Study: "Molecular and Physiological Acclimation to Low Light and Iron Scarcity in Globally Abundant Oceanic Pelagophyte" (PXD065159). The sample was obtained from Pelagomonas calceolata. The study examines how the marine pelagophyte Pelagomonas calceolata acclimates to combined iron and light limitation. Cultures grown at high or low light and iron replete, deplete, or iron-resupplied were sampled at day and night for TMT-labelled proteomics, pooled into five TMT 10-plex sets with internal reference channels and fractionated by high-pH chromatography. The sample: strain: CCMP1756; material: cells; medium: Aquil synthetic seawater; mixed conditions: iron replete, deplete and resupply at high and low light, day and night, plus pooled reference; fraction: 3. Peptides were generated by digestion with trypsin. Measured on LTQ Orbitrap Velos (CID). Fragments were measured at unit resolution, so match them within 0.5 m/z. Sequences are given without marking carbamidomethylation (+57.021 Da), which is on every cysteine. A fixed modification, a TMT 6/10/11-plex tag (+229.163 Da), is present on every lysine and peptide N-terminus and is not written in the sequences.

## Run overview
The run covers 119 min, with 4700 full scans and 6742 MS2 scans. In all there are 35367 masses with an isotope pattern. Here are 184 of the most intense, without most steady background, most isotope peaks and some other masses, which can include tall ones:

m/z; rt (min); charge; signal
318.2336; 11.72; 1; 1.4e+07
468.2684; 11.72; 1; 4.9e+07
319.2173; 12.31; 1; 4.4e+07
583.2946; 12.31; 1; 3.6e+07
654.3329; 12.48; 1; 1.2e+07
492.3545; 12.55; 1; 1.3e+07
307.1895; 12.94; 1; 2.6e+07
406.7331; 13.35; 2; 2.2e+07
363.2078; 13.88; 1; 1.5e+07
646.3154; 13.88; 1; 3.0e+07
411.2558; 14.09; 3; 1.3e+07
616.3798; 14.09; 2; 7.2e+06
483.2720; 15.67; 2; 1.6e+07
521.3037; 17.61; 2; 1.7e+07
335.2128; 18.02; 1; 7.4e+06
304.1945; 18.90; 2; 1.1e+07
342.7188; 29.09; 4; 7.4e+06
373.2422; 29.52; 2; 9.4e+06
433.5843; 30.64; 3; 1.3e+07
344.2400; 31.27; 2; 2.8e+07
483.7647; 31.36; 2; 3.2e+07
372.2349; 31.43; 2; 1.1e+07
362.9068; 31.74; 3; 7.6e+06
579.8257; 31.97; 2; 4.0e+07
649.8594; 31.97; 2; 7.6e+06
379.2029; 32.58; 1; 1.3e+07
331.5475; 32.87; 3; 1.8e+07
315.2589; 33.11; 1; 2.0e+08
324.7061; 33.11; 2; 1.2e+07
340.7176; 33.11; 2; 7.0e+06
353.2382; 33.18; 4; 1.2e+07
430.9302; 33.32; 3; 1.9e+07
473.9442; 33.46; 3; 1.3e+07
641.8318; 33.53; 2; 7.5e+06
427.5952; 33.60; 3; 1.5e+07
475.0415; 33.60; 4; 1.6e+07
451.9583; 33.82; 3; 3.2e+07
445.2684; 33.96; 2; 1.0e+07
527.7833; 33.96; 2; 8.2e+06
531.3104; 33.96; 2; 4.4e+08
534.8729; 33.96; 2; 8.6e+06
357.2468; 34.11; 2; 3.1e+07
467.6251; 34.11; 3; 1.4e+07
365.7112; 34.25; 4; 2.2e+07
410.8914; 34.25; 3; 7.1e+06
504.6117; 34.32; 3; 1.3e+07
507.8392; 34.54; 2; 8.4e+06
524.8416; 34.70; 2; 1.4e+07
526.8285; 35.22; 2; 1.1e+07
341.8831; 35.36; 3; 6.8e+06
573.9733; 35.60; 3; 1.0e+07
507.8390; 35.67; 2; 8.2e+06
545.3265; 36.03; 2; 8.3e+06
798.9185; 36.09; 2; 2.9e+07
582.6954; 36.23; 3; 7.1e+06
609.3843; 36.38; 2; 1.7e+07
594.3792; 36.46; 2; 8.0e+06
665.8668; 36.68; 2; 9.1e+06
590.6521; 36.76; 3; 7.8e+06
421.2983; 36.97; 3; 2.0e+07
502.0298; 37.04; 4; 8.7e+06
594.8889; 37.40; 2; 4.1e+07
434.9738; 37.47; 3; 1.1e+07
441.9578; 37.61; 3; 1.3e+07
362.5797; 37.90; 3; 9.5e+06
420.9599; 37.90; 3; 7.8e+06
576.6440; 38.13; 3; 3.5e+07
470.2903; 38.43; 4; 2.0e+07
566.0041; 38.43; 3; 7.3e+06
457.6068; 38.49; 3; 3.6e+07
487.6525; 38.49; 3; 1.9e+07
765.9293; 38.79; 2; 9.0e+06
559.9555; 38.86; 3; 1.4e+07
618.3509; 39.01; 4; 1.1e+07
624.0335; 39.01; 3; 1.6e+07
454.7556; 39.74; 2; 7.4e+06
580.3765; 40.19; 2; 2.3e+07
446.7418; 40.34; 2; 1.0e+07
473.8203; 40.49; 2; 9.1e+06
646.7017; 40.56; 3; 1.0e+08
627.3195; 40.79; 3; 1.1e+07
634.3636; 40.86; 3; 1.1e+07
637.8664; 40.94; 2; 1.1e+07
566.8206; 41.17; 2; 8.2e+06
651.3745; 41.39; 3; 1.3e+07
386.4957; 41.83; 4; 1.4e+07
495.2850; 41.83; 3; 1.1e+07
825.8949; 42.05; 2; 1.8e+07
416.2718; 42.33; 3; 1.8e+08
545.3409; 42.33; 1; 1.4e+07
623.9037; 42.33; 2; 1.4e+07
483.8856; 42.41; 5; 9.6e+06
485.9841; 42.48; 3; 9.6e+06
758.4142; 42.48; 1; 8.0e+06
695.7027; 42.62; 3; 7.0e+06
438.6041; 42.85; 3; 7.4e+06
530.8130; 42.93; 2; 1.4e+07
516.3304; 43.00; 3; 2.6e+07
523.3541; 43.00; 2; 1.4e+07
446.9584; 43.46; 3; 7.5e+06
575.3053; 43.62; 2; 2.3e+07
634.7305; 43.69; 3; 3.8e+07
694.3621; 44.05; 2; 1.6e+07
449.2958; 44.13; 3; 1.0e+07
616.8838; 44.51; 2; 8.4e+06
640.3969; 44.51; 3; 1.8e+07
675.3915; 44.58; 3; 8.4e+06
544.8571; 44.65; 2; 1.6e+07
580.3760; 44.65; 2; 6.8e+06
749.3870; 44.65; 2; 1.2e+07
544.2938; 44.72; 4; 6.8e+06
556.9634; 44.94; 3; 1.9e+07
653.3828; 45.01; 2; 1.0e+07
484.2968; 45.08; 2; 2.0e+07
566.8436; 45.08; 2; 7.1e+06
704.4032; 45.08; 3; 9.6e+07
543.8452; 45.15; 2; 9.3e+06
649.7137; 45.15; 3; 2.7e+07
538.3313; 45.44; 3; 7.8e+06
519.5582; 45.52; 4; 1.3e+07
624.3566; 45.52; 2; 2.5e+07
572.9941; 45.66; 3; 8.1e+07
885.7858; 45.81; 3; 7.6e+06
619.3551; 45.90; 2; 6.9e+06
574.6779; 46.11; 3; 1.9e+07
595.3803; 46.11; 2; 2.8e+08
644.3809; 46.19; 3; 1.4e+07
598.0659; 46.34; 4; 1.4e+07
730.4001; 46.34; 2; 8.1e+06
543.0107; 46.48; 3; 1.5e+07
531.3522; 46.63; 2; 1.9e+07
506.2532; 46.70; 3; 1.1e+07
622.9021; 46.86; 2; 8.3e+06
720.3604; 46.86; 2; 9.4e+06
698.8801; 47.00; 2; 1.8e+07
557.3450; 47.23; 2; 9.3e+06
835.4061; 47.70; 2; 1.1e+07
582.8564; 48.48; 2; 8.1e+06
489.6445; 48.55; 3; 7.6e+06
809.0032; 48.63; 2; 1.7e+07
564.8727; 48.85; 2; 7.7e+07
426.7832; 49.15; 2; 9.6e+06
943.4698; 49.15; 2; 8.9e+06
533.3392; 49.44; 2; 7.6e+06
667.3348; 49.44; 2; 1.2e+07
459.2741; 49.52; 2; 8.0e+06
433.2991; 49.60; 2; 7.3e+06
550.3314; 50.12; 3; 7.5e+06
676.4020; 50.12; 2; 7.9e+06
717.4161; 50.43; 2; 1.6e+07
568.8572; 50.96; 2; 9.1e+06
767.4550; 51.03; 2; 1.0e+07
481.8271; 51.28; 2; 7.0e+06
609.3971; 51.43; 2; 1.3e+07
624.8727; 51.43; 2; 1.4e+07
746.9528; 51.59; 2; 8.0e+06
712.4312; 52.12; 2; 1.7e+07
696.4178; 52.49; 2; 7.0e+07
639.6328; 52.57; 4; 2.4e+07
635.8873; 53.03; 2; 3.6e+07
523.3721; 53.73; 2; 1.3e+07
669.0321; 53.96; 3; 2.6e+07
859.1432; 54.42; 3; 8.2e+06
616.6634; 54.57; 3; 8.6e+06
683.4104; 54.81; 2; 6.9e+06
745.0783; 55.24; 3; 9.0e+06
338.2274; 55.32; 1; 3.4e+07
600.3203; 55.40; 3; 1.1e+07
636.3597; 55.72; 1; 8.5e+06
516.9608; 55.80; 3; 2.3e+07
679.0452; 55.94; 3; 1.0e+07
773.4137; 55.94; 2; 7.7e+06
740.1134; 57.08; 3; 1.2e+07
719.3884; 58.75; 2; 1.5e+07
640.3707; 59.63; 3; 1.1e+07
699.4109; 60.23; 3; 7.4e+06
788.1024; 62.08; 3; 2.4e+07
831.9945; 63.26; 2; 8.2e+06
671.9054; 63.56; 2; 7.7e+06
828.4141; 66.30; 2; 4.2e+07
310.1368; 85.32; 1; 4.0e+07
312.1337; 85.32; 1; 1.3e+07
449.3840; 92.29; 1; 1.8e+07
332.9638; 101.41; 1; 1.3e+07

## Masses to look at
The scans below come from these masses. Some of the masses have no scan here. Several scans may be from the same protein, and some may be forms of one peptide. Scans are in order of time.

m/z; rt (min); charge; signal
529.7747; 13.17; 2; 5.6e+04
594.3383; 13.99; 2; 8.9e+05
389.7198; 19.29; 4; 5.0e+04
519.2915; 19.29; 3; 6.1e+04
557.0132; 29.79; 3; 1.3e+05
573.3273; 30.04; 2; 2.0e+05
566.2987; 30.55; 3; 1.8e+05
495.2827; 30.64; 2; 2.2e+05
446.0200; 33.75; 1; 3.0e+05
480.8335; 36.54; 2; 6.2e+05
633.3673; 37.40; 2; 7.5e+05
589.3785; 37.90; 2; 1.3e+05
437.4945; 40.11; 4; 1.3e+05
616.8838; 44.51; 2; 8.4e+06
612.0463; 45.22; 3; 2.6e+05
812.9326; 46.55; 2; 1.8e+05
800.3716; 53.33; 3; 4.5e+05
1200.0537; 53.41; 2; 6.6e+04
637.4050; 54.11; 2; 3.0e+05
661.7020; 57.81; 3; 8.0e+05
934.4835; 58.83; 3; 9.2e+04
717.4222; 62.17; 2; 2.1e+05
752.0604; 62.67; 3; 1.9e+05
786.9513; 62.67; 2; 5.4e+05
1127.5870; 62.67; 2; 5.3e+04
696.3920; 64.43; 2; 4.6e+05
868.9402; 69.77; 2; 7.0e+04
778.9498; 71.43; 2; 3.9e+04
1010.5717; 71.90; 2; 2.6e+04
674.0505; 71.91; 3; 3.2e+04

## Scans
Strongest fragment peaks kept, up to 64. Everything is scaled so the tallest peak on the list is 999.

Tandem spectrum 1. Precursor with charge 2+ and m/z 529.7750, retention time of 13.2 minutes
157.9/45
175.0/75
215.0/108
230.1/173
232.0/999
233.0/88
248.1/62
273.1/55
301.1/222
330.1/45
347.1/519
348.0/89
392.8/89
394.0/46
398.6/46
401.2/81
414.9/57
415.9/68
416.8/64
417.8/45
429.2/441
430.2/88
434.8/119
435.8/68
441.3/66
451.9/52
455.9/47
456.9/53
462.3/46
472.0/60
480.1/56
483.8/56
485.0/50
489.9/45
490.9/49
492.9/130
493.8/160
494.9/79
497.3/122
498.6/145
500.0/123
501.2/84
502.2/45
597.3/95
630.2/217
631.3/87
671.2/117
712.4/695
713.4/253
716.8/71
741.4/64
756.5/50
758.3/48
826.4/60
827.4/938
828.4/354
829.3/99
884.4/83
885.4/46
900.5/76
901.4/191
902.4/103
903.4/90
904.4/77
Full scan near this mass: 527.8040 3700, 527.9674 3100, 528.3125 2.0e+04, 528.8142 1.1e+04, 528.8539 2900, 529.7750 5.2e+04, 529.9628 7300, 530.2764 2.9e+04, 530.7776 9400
Fragment matches:
- 175.0: y_1 +R
- 232.0: y_2 +G
- 347.1: y_3 +D
- 630.2: y_6 +PAD
- 758.3: y_7 +Q
- 301.1: b_1 +A
- 429.2: b_2 +Q
- 597.3: b_4 +PA
- 712.4: b_5 +D
- 827.4: b_6 +D
- 884.4: b_7 +G
- 215.0: y_2-NH3
- 330.1: y_3-NH3
- 741.4: y_7-NH3
- 273.1: a_1
- 401.2: a_2
- 430.2: b_2 M+1
- 631.3: y_6 M+1
- 713.4: b_5 M+1
- 828.4: b_6 M+1
- 885.4: b_7 M+1
Candidates:
1. AQPADDGR, 99%
Protein: GYF domain-containing protein (PECAL_4P20130, A0A8J2SWM6)

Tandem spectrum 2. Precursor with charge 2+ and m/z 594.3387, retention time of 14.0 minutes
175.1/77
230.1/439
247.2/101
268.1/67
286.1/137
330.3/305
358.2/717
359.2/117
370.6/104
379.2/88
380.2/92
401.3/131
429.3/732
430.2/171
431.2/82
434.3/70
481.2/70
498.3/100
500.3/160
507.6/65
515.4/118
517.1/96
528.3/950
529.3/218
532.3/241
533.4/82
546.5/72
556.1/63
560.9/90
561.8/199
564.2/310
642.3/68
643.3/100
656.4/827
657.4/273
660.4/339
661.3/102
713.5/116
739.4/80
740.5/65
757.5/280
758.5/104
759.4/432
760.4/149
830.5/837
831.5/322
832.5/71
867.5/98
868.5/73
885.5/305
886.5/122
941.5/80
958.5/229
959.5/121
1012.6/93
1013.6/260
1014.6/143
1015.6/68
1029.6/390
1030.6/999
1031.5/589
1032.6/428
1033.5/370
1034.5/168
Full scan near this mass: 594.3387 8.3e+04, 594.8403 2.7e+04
Fragment matches:
- 175.1: y_1 +R
- 431.2: y_3 +QQ
- 532.3: y_4 +T
- 660.4: y_5 +Q
- 759.4: y_6 +V
- 380.2: y_6^2+
- 830.5: y_7 +A
- 358.2: b_1 +Q
- 429.3: b_2 +A
- 528.3: b_3 +V
- 656.4: b_4 +Q
- 757.5: b_5 +T
- 885.5: b_6 +Q
- 1013.6: b_7 +Q
- 286.1: y_2-NH3
- 642.3: y_5-H2O
- 643.3: y_5-NH3
- 739.4: b_5-H2O
- 867.5: b_6-H2O
- 330.3: a_1
- 401.3: a_2
- 500.3: a_3
- 359.2: b_1 M+1
- 430.2: b_2 M+1
- 529.3: b_3 M+1
- 533.4: y_4 M+1
- 657.4: b_4 M+1
- 661.3: y_5 M+1
- 758.5: b_5 M+1
- 760.4: y_6 M+1
- 831.5: y_7 M+1
- 886.5: b_6 M+1
- 1014.6: b_7 M+1
Candidates:
1. QAVQTQQR, 99%
Protein: GYF domain-containing protein (PECAL_4P20130, A0A8J2SWM6)

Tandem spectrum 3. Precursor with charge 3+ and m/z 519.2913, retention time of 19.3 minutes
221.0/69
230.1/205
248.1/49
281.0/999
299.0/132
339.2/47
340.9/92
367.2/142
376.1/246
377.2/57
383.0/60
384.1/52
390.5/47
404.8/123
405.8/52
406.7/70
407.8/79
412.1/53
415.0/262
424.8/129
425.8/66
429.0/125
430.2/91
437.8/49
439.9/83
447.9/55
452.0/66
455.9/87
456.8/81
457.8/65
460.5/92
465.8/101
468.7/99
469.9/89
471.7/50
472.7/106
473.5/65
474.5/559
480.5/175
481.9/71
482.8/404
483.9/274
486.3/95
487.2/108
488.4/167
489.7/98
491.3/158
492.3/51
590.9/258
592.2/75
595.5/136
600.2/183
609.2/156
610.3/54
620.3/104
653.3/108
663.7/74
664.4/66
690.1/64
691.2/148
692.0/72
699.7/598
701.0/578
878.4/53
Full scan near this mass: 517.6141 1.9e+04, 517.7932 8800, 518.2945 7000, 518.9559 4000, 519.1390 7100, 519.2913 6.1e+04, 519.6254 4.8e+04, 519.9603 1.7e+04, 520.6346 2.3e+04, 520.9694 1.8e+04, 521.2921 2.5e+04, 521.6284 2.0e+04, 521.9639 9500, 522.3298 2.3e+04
Fragment matches:
- 376.1: y_1 +K
- 491.3: y_2 +D
- 620.3: y_3 +E
- 474.5: y_6^2+ +NGR
- 595.5: y_8^2+ +LE
- 367.2: b_1 +H
- 609.2: b_3 +LE
- 468.7: b_6^2+ +NGR
- 590.9: b_8^2+ +ED
- 339.2: a_1
- 377.2: y_1 M+1
- 492.3: y_2 M+1
- 610.3: b_3 M+1
Candidates:
1. HLENGREDK, 99%
Protein: Peptidase S54 rhomboid domain-containing protein (PECAL_4P20940, A0A8J2SV23)

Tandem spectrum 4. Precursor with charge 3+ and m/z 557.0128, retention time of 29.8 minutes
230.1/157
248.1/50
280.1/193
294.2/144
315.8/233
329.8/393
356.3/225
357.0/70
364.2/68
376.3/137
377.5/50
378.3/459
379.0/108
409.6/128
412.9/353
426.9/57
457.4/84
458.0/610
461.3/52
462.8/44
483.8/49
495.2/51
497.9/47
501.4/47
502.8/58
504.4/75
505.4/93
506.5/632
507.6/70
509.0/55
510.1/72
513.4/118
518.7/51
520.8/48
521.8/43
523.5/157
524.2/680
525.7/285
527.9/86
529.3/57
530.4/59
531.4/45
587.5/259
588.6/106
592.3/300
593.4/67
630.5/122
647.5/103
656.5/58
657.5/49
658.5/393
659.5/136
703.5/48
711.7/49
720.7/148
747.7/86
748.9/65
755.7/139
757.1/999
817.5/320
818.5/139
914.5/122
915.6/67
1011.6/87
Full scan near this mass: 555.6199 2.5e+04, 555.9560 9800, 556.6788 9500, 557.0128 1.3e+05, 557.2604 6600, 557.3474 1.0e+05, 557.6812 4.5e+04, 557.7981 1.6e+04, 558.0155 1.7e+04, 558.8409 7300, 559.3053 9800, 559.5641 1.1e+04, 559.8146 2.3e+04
Fragment matches:
- 376.3: y_1 +K
- 505.4: y_2 +E
- 592.3: y_3 +S
- 817.5: y_5 +PQ
- 409.6: y_5^2+
- 914.5: y_6 +P
- 458.0: y_6^2+
- 1011.6: y_7 +P
- 506.5: y_7^2+
- 587.5: b_1 +K
- 294.2: b_1^2+
- 658.5: b_2 +A
- 329.8: b_2^2+
- 378.3: b_3^2+ +P
- 426.9: b_4^2+ +P
- 647.5: b_8^2+
- 530.4: b_6-H2O^2+
- 630.5: a_2
- 588.6: b_1 M+1
- 593.4: y_3 M+1
- 659.5: b_2 M+1
- 818.5: y_5 M+1
- 915.6: y_6 M+1
Candidates:
1. KAPPPQSEK, 99%
Protein: GYF domain-containing protein (PECAL_4P20130, A0A8J2SWM6)

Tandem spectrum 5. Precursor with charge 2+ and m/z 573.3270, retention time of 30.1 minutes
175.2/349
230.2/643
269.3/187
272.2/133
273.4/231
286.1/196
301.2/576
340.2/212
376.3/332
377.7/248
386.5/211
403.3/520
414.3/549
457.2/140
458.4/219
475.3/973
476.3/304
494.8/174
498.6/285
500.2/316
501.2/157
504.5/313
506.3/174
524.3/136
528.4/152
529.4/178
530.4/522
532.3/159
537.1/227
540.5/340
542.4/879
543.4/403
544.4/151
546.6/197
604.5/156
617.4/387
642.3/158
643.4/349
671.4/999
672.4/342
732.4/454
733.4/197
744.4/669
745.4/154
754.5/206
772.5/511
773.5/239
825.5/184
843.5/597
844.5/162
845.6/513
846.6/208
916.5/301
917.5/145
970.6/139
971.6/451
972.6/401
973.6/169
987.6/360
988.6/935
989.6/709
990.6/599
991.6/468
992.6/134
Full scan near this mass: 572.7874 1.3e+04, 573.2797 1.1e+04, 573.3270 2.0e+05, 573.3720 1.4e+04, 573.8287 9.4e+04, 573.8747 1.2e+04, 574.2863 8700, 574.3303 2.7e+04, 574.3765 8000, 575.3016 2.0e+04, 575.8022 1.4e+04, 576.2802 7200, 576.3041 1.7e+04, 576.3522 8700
Fragment matches:
- 175.2: y_1 +R
- 475.3: y_4 +TAQ
- 604.5: y_5 +E
- 732.4: y_6 +Q
- 845.6: y_7 +L
- 301.2: b_1 +A
- 414.3: b_2 +L
- 542.4: b_3 +Q
- 671.4: b_4 +E
- 772.5: b_5 +T
- 843.5: b_6 +A
- 971.6: b_7 +Q
- 286.1: y_2-NH3
- 524.3: b_3-H2O
- 754.5: b_5-H2O
- 825.5: b_6-H2O
- 273.4: a_1
- 386.5: a_2
- 476.3: y_4 M+1
- 543.4: b_3 M+1
- 672.4: b_4 M+1
- 733.4: y_6 M+1
- 773.5: b_5 M+1
- 844.5: b_6 M+1
- 846.6: y_7 M+1
Candidates:
1. ALQETAQR, 99%
Protein: Uncharacterized protein (PECAL_3P03340, A0A8J2SEC1)

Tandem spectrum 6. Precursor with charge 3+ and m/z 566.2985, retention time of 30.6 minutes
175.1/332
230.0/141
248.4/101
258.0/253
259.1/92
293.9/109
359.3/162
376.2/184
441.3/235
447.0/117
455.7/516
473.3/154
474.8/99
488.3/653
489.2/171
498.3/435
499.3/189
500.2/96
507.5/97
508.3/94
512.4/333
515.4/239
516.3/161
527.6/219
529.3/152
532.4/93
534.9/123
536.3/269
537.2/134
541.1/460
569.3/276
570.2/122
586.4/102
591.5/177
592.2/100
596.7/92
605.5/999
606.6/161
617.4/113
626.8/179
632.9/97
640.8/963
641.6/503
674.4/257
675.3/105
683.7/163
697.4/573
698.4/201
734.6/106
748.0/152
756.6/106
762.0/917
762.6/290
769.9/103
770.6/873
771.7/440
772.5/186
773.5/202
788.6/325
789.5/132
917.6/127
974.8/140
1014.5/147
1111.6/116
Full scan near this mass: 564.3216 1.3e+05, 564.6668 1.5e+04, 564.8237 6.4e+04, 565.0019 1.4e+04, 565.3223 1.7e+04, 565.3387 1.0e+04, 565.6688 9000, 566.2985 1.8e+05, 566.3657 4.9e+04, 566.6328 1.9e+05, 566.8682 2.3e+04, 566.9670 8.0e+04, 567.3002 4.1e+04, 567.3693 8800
Fragment matches:
- 175.1: y_1 +R
- 488.3: y_4 +ALE
- 617.4: y_5 +E
- 674.4: y_6 +G
- 788.6: y_7 +N
- 1014.5: y_9 +PE
- 1111.6: y_10 +P
- 359.3: b_1 +E
- 515.4: b_2 +R
- 586.4: b_3 +A
- 293.9: b_3^2+
- 455.7: b_6^2+ +PPE
- 512.4: b_7^2+ +N
- 541.1: b_8^2+ +G
- 605.5: b_9^2+ +E
- 640.8: b_10^2+ +A
- 697.4: b_11^2+ +L
- 762.0: b_12^2+ +E
- 569.3: b_3-NH3
- 489.2: y_4 M+1
- 570.2: b_3-NH3 M+1
- 675.3: y_6 M+1
- 789.5: y_7 M+1
Candidates:
1. ERAPPENGEALER, 99%
Protein: GYF domain-containing protein (PECAL_4P20130, A0A8J2SWM6)

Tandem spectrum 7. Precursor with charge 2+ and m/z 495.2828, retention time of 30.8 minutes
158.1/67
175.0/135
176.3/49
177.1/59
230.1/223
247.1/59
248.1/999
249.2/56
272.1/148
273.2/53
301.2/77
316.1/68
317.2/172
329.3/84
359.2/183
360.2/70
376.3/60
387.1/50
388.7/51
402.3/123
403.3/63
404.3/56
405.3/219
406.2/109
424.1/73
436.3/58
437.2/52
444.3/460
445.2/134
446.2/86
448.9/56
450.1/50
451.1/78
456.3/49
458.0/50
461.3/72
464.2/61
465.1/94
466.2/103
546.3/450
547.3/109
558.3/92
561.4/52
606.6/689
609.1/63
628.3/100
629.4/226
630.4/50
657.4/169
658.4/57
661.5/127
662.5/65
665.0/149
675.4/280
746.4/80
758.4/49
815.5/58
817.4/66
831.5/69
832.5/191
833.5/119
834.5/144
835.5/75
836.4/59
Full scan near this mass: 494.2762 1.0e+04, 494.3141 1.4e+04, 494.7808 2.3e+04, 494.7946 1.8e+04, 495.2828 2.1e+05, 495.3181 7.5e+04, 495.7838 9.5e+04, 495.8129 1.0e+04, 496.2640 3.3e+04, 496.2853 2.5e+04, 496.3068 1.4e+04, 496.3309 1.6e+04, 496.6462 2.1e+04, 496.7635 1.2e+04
Fragment matches:
- 175.0: y_1 +R
- 546.3: y_6
- 661.5: y_7 +D
- 329.3: b_1 +V
- 444.3: b_2 +D
- 558.3: b_4 +GG
- 657.4: b_5 +V
- 758.4: b_6 +T
- 815.5: b_7 +G
- 158.1: y_1-NH3
- 316.1: y_3-NH3
- 301.2: a_1
- 629.4: a_5
- 445.2: b_2 M+1
- 547.3: y_6 M+1
- 658.4: b_5 M+1
- 662.5: y_7 M+1
Candidates:
1. VDGGVTGR, 80%
Protein: Uncharacterized protein (PECAL_4P04760, A0A8J2SUG4), if the peptide is right

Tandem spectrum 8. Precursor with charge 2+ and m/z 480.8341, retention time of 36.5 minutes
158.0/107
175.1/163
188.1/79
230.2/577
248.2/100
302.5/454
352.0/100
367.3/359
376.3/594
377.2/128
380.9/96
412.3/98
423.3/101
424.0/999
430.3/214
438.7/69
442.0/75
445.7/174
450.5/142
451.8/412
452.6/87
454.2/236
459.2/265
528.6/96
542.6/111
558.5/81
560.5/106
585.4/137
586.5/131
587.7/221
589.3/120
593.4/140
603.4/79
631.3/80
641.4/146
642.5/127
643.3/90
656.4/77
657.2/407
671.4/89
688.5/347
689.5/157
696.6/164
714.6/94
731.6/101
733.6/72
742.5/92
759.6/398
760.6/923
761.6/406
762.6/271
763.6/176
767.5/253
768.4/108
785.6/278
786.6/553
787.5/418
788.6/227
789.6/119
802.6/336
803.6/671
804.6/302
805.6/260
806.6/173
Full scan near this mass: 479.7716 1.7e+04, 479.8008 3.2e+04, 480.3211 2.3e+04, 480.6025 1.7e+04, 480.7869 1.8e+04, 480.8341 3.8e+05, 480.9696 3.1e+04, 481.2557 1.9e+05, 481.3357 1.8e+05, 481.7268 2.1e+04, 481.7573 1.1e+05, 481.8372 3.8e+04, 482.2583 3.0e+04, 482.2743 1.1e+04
Fragment matches: no ion series assigned
Candidates: not identified

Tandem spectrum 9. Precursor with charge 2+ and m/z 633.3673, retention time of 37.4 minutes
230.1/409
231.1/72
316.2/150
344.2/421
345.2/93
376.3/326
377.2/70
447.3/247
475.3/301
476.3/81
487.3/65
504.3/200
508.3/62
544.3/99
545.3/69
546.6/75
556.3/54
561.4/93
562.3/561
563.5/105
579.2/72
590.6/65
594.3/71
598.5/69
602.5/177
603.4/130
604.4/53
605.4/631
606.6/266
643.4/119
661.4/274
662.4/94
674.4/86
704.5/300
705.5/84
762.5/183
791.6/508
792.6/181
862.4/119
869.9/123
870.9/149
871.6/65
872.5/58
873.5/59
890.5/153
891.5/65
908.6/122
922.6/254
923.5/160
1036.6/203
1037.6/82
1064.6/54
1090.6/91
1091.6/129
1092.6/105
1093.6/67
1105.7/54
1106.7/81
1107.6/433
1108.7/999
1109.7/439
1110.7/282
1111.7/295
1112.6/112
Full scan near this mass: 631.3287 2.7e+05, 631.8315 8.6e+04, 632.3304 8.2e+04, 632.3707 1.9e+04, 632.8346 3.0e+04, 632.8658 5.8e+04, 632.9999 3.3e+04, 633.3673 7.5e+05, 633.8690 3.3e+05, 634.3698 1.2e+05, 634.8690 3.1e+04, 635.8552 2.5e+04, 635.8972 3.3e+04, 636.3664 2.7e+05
Fragment matches:
- 376.3: y_1 +K
- 504.3: y_2 +Q
- 605.4: y_3 +T
- 704.5: y_4 +V
- 791.6: y_5 +S
- 922.6: y_6 +M
- 344.2: b_1 +N
- 475.3: b_2 +M
- 562.3: b_3 +S
- 661.4: b_4 +V
- 762.5: b_5 +T
- 890.5: b_6 +Q
- 487.3: y_2-NH3
- 544.3: b_3-H2O
- 643.4: b_4-H2O
- 873.5: b_6-NH3
- 316.2: a_1
- 447.3: a_2
- 377.2: y_1 M+1
- 476.3: b_2 M+1
- 563.5: b_3 M+1
- 606.6: y_3 M+1
- 662.4: b_4 M+1
- 705.5: y_4 M+1
- 792.6: y_5 M+1
- 891.5: b_6 M+1
- 923.5: y_6 M+1
Candidates:
1. NMSVTQK, 99%
Protein: DNA-directed RNA polymerase subunit (PECAL_4P12840, A0A8J2SW67)

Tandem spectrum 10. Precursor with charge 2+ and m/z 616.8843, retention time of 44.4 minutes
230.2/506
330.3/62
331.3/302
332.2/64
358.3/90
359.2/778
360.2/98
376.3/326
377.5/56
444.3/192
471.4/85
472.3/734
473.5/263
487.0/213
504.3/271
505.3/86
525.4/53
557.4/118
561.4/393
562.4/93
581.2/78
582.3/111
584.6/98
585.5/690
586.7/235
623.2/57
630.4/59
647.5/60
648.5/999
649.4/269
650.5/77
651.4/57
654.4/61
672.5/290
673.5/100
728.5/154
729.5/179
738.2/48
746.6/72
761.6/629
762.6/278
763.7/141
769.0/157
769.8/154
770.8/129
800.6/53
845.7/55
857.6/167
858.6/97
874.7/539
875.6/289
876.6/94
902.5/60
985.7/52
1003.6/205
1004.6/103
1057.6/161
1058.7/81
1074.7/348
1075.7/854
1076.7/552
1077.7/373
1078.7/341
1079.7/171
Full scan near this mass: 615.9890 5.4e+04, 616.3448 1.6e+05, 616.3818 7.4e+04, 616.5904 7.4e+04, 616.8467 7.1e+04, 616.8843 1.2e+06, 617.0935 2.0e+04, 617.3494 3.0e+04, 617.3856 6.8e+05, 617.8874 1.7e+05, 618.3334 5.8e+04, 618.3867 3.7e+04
Fragment matches:
- 376.3: y_1 +K
- 504.3: y_2 +Q
- 561.4: y_3 +G
- 648.5: y_4 +S
- 761.6: y_5 +L
- 874.7: y_6 +L
- 359.2: b_1 +E
- 472.3: b_2 +L
- 585.5: b_3 +L
- 672.5: b_4 +S
- 729.5: b_5 +G
- 358.3: y_1-H2O
- 630.4: y_4-H2O
- 654.4: b_4-H2O
- 331.3: a_1
- 444.3: a_2
- 557.4: a_3
- 857.6: b_6 or y_6-NH3
- 360.2: b_1 M+1
- 377.5: y_1 M+1
- 473.5: b_2 M+1
- 505.3: y_2 M+1
- 562.4: y_3 M+1
- 586.7: b_3 M+1
- 649.4: y_4 M+1
- 673.5: b_4 M+1
- 762.6: y_5 M+1
- 875.6: y_6 M+1
Candidates:
1. ELLSGQK, 99%
Protein: 60S ribosomal protein L13a (PCAL00307_LOCUS20753, A0A7S4A6M8)

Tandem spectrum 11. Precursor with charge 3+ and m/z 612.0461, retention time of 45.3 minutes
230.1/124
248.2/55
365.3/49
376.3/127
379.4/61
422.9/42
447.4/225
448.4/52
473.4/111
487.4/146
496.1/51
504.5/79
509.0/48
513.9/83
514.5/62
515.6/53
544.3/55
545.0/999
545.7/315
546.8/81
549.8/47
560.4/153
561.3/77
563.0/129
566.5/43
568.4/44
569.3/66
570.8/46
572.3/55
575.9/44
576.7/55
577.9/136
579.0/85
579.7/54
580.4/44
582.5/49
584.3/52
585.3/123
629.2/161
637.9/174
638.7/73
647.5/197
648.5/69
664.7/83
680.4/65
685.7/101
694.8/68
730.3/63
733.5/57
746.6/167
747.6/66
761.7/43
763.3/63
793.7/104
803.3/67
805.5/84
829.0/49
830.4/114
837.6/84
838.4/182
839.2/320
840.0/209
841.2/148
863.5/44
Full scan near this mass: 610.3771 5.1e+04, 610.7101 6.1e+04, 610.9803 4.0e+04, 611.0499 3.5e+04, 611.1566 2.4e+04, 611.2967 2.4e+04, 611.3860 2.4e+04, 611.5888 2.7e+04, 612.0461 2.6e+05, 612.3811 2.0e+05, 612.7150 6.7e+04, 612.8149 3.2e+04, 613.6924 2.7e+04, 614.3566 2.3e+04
Fragment matches:
- 376.3: y_1 +K
- 447.4: y_2 +A
- 560.4: y_3 +I
- 647.5: y_4 +S
- 746.6: y_5 +V
- 545.0: b_6^2+
- 637.9: b_8^2+ +VS
- 585.3: b_7-H2O^2+
- 448.4: y_2 M+1
- 561.3: y_3 M+1
- 648.5: y_4 M+1
- 747.6: y_5 M+1
Candidates:
1. KGLSEDVSIAK, 99%
Protein: Tr-type G domain-containing protein (PECAL_3P12830, A0A8J2WWJ5)

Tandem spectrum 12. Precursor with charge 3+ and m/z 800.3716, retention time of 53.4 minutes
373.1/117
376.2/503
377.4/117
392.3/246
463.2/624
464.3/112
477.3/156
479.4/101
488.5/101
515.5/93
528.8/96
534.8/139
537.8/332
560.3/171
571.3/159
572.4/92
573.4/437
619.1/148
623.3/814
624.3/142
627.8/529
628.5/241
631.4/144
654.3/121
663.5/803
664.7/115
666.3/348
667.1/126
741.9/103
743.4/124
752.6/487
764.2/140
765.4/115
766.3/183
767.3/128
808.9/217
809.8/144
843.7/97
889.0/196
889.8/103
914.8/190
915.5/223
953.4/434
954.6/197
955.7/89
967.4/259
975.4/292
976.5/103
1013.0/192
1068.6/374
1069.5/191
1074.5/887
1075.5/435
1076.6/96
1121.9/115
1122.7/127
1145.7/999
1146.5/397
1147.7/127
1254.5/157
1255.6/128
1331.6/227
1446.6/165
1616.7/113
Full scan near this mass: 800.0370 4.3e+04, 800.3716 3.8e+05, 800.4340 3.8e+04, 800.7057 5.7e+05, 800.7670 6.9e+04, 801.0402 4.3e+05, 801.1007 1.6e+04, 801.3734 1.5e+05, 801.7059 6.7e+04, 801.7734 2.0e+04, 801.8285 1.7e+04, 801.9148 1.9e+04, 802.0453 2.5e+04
Fragment matches:
- 376.2: y_1 +K
- 463.2: y_2 +S
- 623.3: y_3 +C
- 392.3: y_4^2+ +C
- 953.4: y_6 +GL
- 477.3: y_6^2+
- 1068.6: y_7 +D
- 534.8: y_7^2+
- 1254.5: y_8 +W
- 627.8: y_8^2+
- 663.5: y_9^2+ +A
- 560.3: b_4
- 631.4: b_5 +A
- 975.4: b_9
- 488.5: b_9^2+
- 1074.5: b_10 +V
- 537.8: b_10^2+
- 573.4: b_11^2+ +A
- 1331.6: b_12 +W
- 666.3: b_12^2+
- 1446.6: b_13 +D
- 752.6: b_14^2+ +G
- 1616.7: b_15 +L
- 808.9: b_15^2+
- 889.0: b_16^2+ +C
- 766.3: y_4-NH3
- 654.3: y_9-H2O^2+
- 479.4: b_9-H2O^2+
- 528.8: b_10-H2O^2+
- 743.4: b_14-H2O^2+
- 377.4: y_1 M+1
- 464.3: y_2 M+1
- 624.3: y_3 M+1
- 954.6: y_6 M+1
- 976.5: b_9 M+1
- 1069.5: y_7 M+1
- 1075.5: b_10 M+1
- 1255.6: y_8 M+1
Candidates:
1. GSGEAGDDGVAWDGLCCSK, 99%
Protein: Peptidase S54 rhomboid domain-containing protein (PECAL_4P20940, A0A8J2SV23)

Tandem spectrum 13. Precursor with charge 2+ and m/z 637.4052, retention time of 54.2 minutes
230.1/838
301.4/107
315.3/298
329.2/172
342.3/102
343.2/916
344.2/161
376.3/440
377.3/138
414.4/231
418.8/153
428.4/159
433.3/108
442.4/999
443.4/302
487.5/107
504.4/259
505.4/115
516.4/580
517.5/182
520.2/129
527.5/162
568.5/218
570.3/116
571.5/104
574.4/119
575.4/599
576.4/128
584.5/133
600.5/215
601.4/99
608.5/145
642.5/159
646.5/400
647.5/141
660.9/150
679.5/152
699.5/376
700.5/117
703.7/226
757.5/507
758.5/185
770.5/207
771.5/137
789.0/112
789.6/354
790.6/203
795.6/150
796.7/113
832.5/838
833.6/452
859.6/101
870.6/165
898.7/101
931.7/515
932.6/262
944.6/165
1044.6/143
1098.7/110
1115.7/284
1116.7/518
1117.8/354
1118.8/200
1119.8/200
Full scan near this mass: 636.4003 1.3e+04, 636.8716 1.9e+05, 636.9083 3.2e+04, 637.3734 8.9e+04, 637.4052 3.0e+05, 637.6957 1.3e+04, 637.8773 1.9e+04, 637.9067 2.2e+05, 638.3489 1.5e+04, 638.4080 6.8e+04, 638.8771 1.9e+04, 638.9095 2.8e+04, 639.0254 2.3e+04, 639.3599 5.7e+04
Fragment matches:
- 376.3: y_1 +K
- 504.4: y_2 +Q
- 575.4: y_3 +A
- 646.5: y_4 +A
- 832.5: y_5 +W
- 931.7: y_6 +V
- 343.2: b_1 +L
- 442.4: b_2 +V
- 699.5: b_4 +WA
- 770.5: b_5 +A
- 898.7: b_6 +Q
- 315.3: a_1
- 414.4: a_2
- 600.5: a_3
- 870.6: a_6
- 377.3: y_1 M+1
- 443.4: b_2 M+1
- 505.4: y_2 M+1
- 576.4: y_3 M+1
- 647.5: y_4 M+1
- 700.5: b_4 M+1
- 833.6: y_5 M+1
- 932.6: y_6 M+1
Candidates:
1. LVWAAQK, 99%
Protein: DNA-directed RNA polymerase subunit (PECAL_4P12840, A0A8J2SW67)

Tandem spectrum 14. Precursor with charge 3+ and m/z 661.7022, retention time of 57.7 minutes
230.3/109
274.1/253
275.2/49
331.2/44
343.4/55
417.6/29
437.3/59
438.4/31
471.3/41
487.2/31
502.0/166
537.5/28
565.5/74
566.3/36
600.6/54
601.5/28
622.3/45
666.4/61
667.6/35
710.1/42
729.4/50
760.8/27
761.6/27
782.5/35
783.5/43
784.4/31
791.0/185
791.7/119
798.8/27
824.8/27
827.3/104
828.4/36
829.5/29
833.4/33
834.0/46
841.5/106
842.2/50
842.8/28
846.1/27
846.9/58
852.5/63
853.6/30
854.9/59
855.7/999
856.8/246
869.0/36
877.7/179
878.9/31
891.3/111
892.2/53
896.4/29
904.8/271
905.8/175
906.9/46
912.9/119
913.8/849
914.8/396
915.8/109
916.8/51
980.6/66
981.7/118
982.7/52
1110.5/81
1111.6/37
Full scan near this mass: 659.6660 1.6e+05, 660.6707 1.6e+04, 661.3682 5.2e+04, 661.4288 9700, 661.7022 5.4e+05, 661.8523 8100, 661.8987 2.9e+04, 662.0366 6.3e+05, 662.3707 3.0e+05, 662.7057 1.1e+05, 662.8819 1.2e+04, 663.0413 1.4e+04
Fragment matches:
- 274.1: y_2 +VR
- 502.0: y_6^2+
- 710.1: y_9^2+ +TWE
- 783.5: y_10^2+ +F
- 827.3: y_11^2+ +S
- 331.2: b_1 +T
- 565.5: b_3 +SF
- 666.4: b_4 +T
- 852.5: b_5 +W
- 981.7: b_6 +E
- 1110.5: b_7 +E
- 791.0: b_9^2+ +LK
- 855.7: b_10^2+ +E
- 904.8: b_11^2+ +V
- 667.6: b_4 M+1
- 853.6: b_5 M+1
- 982.7: b_6 M+1
- 1111.6: b_7 M+1
Candidates:
1. TSFTWEELKEVR, 99%
Protein: Peptidase S54 rhomboid domain-containing protein (PECAL_4P20940, A0A8J2SV23)

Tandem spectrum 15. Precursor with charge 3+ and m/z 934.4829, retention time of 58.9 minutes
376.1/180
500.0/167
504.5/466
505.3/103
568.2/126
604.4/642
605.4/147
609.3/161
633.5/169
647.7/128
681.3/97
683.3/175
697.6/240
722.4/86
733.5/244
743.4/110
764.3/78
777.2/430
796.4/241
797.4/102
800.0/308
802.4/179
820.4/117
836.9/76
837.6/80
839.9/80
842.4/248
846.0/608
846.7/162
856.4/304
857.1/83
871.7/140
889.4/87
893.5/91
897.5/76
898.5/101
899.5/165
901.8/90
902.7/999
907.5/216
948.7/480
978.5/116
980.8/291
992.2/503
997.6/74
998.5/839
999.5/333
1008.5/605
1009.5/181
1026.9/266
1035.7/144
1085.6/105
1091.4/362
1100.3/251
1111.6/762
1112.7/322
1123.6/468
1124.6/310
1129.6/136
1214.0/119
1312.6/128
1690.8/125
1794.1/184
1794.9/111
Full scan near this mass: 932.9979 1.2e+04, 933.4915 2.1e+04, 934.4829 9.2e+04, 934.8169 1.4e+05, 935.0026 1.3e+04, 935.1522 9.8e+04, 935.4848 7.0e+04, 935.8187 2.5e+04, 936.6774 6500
Fragment matches:
- 633.5: y_4
- 796.4: y_5 +Y
- 1008.5: y_7 +PD
- 1123.6: y_8 +D
- 1690.8: y_14
- 846.0: y_14^2+
- 902.7: y_15^2+ +L
- 980.8: y_17^2+ +GV
- 743.4: b_6
- 842.4: b_7 +V
- 899.5: b_8 +G
- 998.5: b_9 +V
- 1111.6: b_10 +L
- 697.6: b_13^2+ +PNA
- 839.9: b_16^2+ +DGL
- 897.5: b_17^2+ +D
- 1214.0: b_23^2+
- 836.9: y_14-H2O^2+
- 837.6: y_14-NH3^2+
- 893.5: y_15-H2O^2+ or y_6-H2O
- 999.5: b_9 M+1
- 1009.5: y_7 M+1
- 1112.7: b_10 M+1
- 1124.6: y_8 M+1
Candidates:
1. NVGDGAVGVLPNADGLDPDYEGAK, 99%
Protein: Uncharacterized protein (PCAL00307_LOCUS19286, A0A7S4A504)

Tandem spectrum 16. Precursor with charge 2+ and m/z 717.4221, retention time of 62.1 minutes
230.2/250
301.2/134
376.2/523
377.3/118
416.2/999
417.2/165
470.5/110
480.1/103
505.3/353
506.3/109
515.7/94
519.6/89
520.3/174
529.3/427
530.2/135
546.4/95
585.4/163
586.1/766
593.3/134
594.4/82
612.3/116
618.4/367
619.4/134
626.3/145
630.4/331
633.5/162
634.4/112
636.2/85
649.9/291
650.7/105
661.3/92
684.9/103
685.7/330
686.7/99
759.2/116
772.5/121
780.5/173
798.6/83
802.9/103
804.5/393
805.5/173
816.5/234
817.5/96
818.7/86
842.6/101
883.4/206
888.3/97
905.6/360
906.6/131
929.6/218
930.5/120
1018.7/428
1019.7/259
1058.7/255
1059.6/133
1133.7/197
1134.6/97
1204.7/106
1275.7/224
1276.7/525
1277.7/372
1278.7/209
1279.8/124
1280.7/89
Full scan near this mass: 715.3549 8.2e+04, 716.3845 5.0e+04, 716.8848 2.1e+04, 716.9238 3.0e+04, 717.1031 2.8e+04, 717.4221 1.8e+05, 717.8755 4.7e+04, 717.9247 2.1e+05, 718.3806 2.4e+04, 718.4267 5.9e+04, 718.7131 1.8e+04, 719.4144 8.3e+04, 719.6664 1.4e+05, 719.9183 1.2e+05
Fragment matches:
- 376.2: y_1 +K
- 505.3: y_2 +E
- 618.4: y_3 +L
- 804.5: y_4 +W
- 905.6: y_5 +T
- 1018.7: y_6 +L
- 1133.7: y_7 +D
- 301.2: b_1 +A
- 416.2: b_2 +D
- 529.3: b_3 +L
- 630.4: b_4 +T
- 816.5: b_5 +W
- 929.6: b_6 +L
- 1058.7: b_7 +E
- 612.3: b_4-H2O
- 377.3: y_1 M+1
- 417.2: b_2 M+1
- 506.3: y_2 M+1
- 530.2: b_3 M+1
- 619.4: y_3 M+1
- 805.5: y_4 M+1
- 817.5: b_5 M+1
- 906.6: y_5 M+1
- 930.5: b_6 M+1
- 1019.7: y_6 M+1
- 1059.6: b_7 M+1
- 1134.6: y_7 M+1
Candidates:
1. ADLTWLEK, 99%
Protein: Uncharacterized protein (PCAL00307_LOCUS6622, A0A7S3ZRC3)

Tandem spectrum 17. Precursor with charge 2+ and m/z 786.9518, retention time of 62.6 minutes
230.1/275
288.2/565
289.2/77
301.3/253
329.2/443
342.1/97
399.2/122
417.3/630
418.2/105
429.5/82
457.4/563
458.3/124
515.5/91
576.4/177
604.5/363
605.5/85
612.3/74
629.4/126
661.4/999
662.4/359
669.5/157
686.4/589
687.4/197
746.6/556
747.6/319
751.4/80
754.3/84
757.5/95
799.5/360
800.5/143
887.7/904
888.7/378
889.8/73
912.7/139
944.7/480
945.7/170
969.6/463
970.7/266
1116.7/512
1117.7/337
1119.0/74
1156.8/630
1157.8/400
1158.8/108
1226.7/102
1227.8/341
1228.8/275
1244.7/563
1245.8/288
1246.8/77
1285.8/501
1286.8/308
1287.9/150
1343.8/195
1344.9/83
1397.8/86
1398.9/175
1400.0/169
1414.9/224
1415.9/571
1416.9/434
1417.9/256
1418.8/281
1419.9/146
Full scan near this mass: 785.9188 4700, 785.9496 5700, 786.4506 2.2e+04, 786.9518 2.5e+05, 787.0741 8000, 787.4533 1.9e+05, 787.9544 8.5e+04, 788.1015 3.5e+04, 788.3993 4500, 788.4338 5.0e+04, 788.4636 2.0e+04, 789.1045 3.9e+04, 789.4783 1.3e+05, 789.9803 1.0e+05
Fragment matches:
- 288.2: y_2 +IR
- 417.3: y_3 +E
- 629.4: y_5 +PD
- 686.4: y_6 +G
- 799.5: y_7 +L
- 912.7: y_8 +I
- 969.6: y_9 +G
- 1116.7: y_10 +F
- 1244.7: y_11 +Q
- 329.2: b_1 +V
- 457.4: b_2 +Q
- 604.5: b_3 +F
- 661.4: b_4 +G
- 887.7: b_6 +IL
- 944.7: b_7 +G
- 1156.8: b_9 +PD
- 1285.8: b_10 +E
- 1398.9: b_11 +I
- 399.2: y_3-H2O
- 612.3: y_5-NH3
- 669.5: y_6-NH3
- 1226.7: y_11-H2O
- 757.5: b_5-NH3
- 301.3: a_1
- 429.5: a_2
- 576.4: a_3
- 746.6: a_5
- 418.2: y_3 M+1
- 458.3: b_2 M+1
- 605.5: b_3 M+1
- 662.4: b_4 M+1
- 687.4: y_6 M+1
- 800.5: y_7 M+1
- 888.7: b_6 M+1
- 945.7: b_7 M+1
- 970.7: y_9 M+1
- 1117.7: y_10 M+1
- 1157.8: b_9 M+1
- 1245.8: y_11 M+1
- 1286.8: b_10 M+1
- 1400.0: b_11 M+1
Candidates:
1. VQFGILGPDEIR, 99%
Protein: DNA-directed RNA polymerase subunit (PECAL_4P12840, A0A8J2SW67)

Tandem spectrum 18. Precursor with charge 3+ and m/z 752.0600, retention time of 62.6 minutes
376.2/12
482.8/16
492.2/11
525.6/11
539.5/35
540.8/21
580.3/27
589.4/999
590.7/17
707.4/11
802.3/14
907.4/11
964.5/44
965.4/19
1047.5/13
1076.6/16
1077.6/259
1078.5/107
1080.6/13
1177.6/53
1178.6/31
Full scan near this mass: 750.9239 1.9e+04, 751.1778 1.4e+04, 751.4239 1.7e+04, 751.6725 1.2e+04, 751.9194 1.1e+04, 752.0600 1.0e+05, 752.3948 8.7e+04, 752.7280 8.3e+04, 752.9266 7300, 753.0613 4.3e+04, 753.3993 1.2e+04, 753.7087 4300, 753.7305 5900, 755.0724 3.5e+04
Fragment matches:
- 1080.6: y_7
- 540.8: y_7^2+
- 1177.6: y_8 +P
- 589.4: y_8^2+
- 907.4: b_5
- 964.5: b_6 +G
- 1077.6: b_7 +I
- 539.5: b_7^2+
- 580.3: y_8-H2O^2+
- 1078.5: b_7 M+1
- 1178.6: y_8 M+1
Candidates:
1. LQCFEGIPPPYDTMK, 90%
Protein: 60S ribosomal protein L13a (PCAL00307_LOCUS20753, A0A7S4A6M8)

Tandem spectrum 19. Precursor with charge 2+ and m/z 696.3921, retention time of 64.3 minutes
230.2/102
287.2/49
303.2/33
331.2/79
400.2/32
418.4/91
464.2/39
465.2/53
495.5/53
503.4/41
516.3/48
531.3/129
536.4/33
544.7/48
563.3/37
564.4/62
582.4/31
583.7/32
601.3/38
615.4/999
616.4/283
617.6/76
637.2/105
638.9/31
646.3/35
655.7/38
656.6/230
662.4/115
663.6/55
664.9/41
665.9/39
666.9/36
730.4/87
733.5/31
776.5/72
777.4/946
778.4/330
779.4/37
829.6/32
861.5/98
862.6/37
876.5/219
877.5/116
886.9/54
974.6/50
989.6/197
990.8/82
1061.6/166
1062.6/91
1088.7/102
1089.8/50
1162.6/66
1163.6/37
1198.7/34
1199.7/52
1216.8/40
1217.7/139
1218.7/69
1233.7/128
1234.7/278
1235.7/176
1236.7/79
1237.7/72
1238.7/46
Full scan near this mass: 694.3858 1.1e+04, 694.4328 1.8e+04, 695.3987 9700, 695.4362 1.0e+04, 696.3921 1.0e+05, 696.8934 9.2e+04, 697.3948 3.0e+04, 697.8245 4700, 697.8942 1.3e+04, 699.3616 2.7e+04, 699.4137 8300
Fragment matches:
- 516.3: y_4
- 615.4: y_5 +V
- 730.4: y_6 +D
- 861.5: y_7 +M
- 974.6: y_8 +L
- 1061.6: y_9 +S
- 331.2: b_1 +T
- 418.4: b_2 +S
- 531.3: b_3 +L
- 662.4: b_4 +M
- 777.4: b_5 +D
- 876.5: b_6 +V
- 989.6: b_7 +L
- 1088.7: b_8 +V
- 1217.7: b_9 +E
- 287.2: y_2-NH3
- 400.2: b_2-H2O
- 1199.7: b_9-H2O
- 303.2: a_1
- 503.4: a_3
- 616.4: y_5 M+1
- 778.4: b_5 M+1
- 862.6: y_7 M+1
- 877.5: b_6 M+1
- 990.8: b_7 M+1
- 1062.6: y_9 M+1
- 1089.8: b_8 M+1
- 1218.7: b_9 M+1
Candidates:
1. TSLMDVLVER, 99%
Protein: Tr-type G domain-containing protein (PECAL_3P12830, A0A8J2WWJ5)

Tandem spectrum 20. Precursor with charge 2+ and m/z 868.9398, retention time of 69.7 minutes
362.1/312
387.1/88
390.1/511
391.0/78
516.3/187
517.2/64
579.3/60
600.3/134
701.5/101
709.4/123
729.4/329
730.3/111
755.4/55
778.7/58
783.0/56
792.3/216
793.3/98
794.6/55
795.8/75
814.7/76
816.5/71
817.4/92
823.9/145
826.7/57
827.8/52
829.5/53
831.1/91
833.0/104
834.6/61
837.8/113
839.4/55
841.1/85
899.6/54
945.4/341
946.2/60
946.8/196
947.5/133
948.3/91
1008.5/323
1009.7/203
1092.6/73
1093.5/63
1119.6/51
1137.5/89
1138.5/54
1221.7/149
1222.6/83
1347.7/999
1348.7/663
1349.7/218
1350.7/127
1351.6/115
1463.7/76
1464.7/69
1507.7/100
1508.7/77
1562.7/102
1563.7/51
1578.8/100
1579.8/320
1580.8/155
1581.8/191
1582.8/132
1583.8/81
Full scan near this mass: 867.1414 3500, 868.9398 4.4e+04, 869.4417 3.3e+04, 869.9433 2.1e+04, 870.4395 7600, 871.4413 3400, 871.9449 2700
Fragment matches:
- 387.1: y_3 +LVR
- 516.3: y_4 +E
- 792.3: y_6 +FE
- 1008.5: y_8 +SE
- 1137.5: y_9 +E
- 1347.7: y_11 +PL
- 390.1: b_1 +C
- 600.3: b_3 +PL
- 729.4: b_4 +E
- 816.5: b_5 +S
- 945.4: b_6 +E
- 1092.6: b_7 +F
- 1221.7: b_8 +E
- 1463.7: b_10 +EL
- 1562.7: b_11 +V
- 1119.6: y_9-H2O
- 362.1: a_1
- 701.5: a_4
- 391.0: b_1 M+1
- 517.2: y_4 M+1
- 730.3: b_4 M+1
- 793.3: y_6 M+1
- 1009.7: y_8 M+1
- 1093.5: b_7 M+1
- 1138.5: y_9 M+1
- 1222.6: b_8 M+1
- 1348.7: y_11 M+1
- 1464.7: b_10 M+1
- 1563.7: b_11 M+1
Candidates:
1. CPLESEFEELVR, 99%
Protein: PARG catalytic Macro domain-containing protein (PCAL00307_LOCUS16964, A0A7S4A337)

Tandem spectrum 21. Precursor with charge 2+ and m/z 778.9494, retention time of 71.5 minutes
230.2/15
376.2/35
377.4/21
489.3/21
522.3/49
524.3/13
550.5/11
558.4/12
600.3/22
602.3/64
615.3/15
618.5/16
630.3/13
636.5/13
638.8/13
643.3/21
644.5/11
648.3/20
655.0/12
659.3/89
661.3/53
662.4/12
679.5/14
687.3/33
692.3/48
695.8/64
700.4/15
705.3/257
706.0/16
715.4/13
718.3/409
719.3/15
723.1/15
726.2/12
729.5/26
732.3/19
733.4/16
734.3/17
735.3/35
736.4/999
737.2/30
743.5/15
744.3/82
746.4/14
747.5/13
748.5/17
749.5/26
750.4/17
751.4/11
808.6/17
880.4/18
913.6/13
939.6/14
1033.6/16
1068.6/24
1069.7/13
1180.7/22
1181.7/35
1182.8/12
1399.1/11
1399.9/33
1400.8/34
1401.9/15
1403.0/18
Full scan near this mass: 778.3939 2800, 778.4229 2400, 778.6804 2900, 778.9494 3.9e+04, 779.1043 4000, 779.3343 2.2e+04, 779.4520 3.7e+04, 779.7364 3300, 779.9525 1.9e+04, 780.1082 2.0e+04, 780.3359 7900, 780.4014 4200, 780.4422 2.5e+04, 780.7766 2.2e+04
Fragment matches:
- 376.2: y_1 +K
- 749.5: y_4 +MEL
- 1180.7: y_8
- 1068.6: b_7
- 1181.7: b_8 +L
- 1069.7: b_7 M+1
- 1182.8: b_8 M+1
Candidates:
1. FFGNLMELK, 90%
Protein: phosphoglucomutase (alpha-D-glucose-1,6-bisphosphate-dependent) (PECAL_1P33790, A0A8J2WYJ8)

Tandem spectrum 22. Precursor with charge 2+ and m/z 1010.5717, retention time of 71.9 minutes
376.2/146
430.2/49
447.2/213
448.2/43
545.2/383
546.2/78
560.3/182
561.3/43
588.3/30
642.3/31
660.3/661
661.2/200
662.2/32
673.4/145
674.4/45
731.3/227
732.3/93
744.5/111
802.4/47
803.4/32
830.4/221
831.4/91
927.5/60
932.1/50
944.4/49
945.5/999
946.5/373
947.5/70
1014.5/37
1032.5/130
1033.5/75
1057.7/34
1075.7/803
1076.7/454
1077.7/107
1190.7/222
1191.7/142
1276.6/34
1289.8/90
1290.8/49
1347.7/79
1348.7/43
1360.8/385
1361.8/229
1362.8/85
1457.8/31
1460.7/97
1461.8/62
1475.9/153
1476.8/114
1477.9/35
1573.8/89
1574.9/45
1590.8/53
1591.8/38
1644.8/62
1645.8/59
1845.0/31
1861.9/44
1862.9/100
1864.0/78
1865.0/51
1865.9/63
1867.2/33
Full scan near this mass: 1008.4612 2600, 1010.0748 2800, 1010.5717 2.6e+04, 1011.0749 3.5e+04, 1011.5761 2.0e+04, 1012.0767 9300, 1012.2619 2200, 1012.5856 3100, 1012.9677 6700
Fragment matches:
- 376.2: y_1 +K
- 447.2: y_2 +A
- 560.3: y_3 +L
- 673.4: y_4 +L
- 744.5: y_5 +A
- 1075.7: y_8 +SPF
- 1190.7: y_9 +D
- 1289.8: y_10 +V
- 1360.8: y_11 +A
- 1475.9: y_12 +D
- 1590.8: y_13 +D
- 545.2: b_3 +SLD
- 660.3: b_4 +D
- 731.3: b_5 +A
- 830.4: b_6 +V
- 945.5: b_7 +D
- 1032.5: b_8 +S
- 1276.6: b_10 +PF
- 1347.7: b_11 +A
- 1460.7: b_12 +L
- 1573.8: b_13 +L
- 1644.8: b_14 +A
- 1057.7: y_8-H2O
- 1457.8: y_12-H2O
- 642.3: b_4-H2O
- 927.5: b_7-H2O
- 1014.5: b_8-H2O
- 802.4: a_6
- 448.2: y_2 M+1
- 546.2: b_3 M+1
- 561.3: y_3 M+1
- 661.2: b_4 M+1
- 674.4: y_4 M+1
- 732.3: b_5 M+1
- 831.4: b_6 M+1
- 946.5: b_7 M+1
- 1033.5: b_8 M+1
- 1076.7: y_8 M+1
- 1191.7: y_9 M+1
- 1290.8: y_10 M+1
- 1348.7: b_11 M+1
- 1361.8: y_11 M+1
- 1461.8: b_12 M+1
- 1476.8: y_12 M+1
- 1574.9: b_13 M+1
- 1591.8: y_13 M+1
- 1645.8: b_14 M+1
Candidates:
1. SLDDAVDSPFALLAK, 99%
Protein: Protein phosphatase (PECAL_2P16220, A0A8J2SLB0)

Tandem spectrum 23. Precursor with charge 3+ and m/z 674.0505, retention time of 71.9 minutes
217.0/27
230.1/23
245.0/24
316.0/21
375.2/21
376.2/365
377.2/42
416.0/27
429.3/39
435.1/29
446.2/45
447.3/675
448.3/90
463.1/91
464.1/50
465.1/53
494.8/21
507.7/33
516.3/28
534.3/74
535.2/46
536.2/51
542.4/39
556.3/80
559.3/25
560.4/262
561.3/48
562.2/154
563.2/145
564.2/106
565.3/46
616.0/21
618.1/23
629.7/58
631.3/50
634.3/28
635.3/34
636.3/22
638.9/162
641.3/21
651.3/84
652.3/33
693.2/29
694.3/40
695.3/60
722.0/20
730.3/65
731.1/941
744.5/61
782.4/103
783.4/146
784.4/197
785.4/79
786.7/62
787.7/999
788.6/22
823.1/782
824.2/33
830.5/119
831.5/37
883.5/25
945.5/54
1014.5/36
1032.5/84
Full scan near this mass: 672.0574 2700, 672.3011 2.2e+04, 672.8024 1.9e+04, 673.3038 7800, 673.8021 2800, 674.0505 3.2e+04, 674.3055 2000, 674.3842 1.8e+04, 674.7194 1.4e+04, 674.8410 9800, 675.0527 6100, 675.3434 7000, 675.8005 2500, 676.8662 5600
Same neutral mass as scan 22, at another charge and at about the same time. The peaks in common include that scan's b_6, b_7, b_8, y_1, y_2, y_3 and y_5.
Fragment matches:
- 376.2: y_1 +K
- 447.3: y_2 +A
- 560.4: y_3 +L
- 744.5: y_5 +AL
- 446.2: y_6^2+ +F
- 494.8: y_7^2+ +P
- 830.5: b_6
- 945.5: b_7 +D
- 1032.5: b_8 +S
- 638.9: b_10^2+ +PF
- 731.1: b_12^2+ +AL
- 787.7: b_13^2+ +L
- 823.1: b_14^2+ +A
- 429.3: y_2-H2O
- 542.4: y_3-H2O
- 556.3: b_9-H2O^2+
- 377.2: y_1 M+1
- 448.3: y_2 M+1
- 561.3: y_3 M+1
- 831.5: b_6 M+1
Candidates:
1. SLDDAVDSPFALLAK, 95%
Protein: Protein phosphatase (PECAL_2P16220, A0A8J2SLB0)

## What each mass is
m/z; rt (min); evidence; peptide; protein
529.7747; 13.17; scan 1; AQPADDGR; GYF domain-containing protein (A0A8J2SWM6)
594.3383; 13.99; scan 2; QAVQTQQR; GYF domain-containing protein (A0A8J2SWM6)
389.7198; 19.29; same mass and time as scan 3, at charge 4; HLENGREDK; Peptidase S54 rhomboid domain-containing protein (A0A8J2SV23)
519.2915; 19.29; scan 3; HLENGREDK; Peptidase S54 rhomboid domain-containing protein (A0A8J2SV23)
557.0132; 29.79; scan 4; KAPPPQSEK; GYF domain-containing protein (A0A8J2SWM6)
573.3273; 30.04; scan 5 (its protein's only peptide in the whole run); ALQETAQR; Uncharacterized protein (A0A8J2SEC1) (rests on one peptide)
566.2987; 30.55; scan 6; ERAPPENGEALER; GYF domain-containing protein (A0A8J2SWM6)
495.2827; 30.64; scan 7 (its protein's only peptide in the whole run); VDGGVTGR (uncertain); Uncharacterized protein (A0A8J2SUG4), if the peptide is right (rests on one peptide)
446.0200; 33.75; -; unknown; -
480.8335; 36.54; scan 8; unknown; -
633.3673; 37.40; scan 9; NMSVTQK; DNA-directed RNA polymerase subunit (A0A8J2SW67)
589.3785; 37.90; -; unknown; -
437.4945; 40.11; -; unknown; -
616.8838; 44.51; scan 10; ELLSGQK; 60S ribosomal protein L13a (A0A7S4A6M8)
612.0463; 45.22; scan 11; KGLSEDVSIAK; Tr-type G domain-containing protein (A0A8J2WWJ5)
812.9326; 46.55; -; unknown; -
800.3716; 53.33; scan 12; GSGEAGDDGVAWDGLCCSK; Peptidase S54 rhomboid domain-containing protein (A0A8J2SV23)
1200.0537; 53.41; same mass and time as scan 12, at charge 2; GSGEAGDDGVAWDGLCCSK; Peptidase S54 rhomboid domain-containing protein (A0A8J2SV23)
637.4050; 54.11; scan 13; LVWAAQK; DNA-directed RNA polymerase subunit (A0A8J2SW67)
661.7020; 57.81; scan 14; TSFTWEELKEVR; Peptidase S54 rhomboid domain-containing protein (A0A8J2SV23)
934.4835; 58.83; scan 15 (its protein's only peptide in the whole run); NVGDGAVGVLPNADGLDPDYEGAK; Uncharacterized protein (A0A7S4A504) (rests on one peptide)
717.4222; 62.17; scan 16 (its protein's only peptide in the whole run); ADLTWLEK; Uncharacterized protein (A0A7S3ZRC3) (rests on one peptide)
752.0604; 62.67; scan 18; LQCFEGIPPPYDTMK; 60S ribosomal protein L13a (A0A7S4A6M8)
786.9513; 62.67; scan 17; VQFGILGPDEIR; DNA-directed RNA polymerase subunit (A0A8J2SW67)
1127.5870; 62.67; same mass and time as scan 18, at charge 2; LQCFEGIPPPYDTMK; 60S ribosomal protein L13a (A0A7S4A6M8)
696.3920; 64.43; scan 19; TSLMDVLVER; Tr-type G domain-containing protein (A0A8J2WWJ5)
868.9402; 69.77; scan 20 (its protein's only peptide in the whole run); CPLESEFEELVR; PARG catalytic Macro domain-containing protein (A0A7S4A337) (rests on one peptide)
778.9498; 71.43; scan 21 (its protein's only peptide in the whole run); FFGNLMELK; phosphoglucomutase (alpha-D-glucose-1,6-bisphosphate-dependent) (A0A8J2WYJ8) (rests on one peptide)
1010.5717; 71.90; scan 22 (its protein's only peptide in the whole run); SLDDAVDSPFALLAK; Protein phosphatase (A0A8J2SLB0) (rests on one peptide)
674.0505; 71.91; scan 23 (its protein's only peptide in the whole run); SLDDAVDSPFALLAK; Protein phosphatase (A0A8J2SLB0) (rests on one peptide)

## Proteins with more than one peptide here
- Scans 1, 2, 4 and 6: 4 peptides of GYF domain-containing protein (PECAL_4P20130, A0A8J2SWM6). These scans cover residues 164-176, 179-187, 312-319 and 696-703 of its 725 residues.
- Scans 3, 12 and 14: 3 peptides of Peptidase S54 rhomboid domain-containing protein (PECAL_4P20940, A0A8J2SV23). These scans cover residues 91-99, 104-122 and 125-136 of its 739 residues.
- Scans 9, 13 and 17: 3 peptides of DNA-directed RNA polymerase subunit (PECAL_4P12840, A0A8J2SW67). These scans cover residues 13-31 and 984-990 of its 1723 residues.
- Scans 10 and 18: 2 peptides of 60S ribosomal protein L13a (PCAL00307_LOCUS20753, A0A7S4A6M8). These scans cover residues 26-32 and 102-116 of its 201 residues.
- Scans 11 and 19: 2 peptides of Tr-type G domain-containing protein (PECAL_3P12830, A0A8J2WWJ5). These scans cover residues 138-147 and 952-962 of its 979 residues.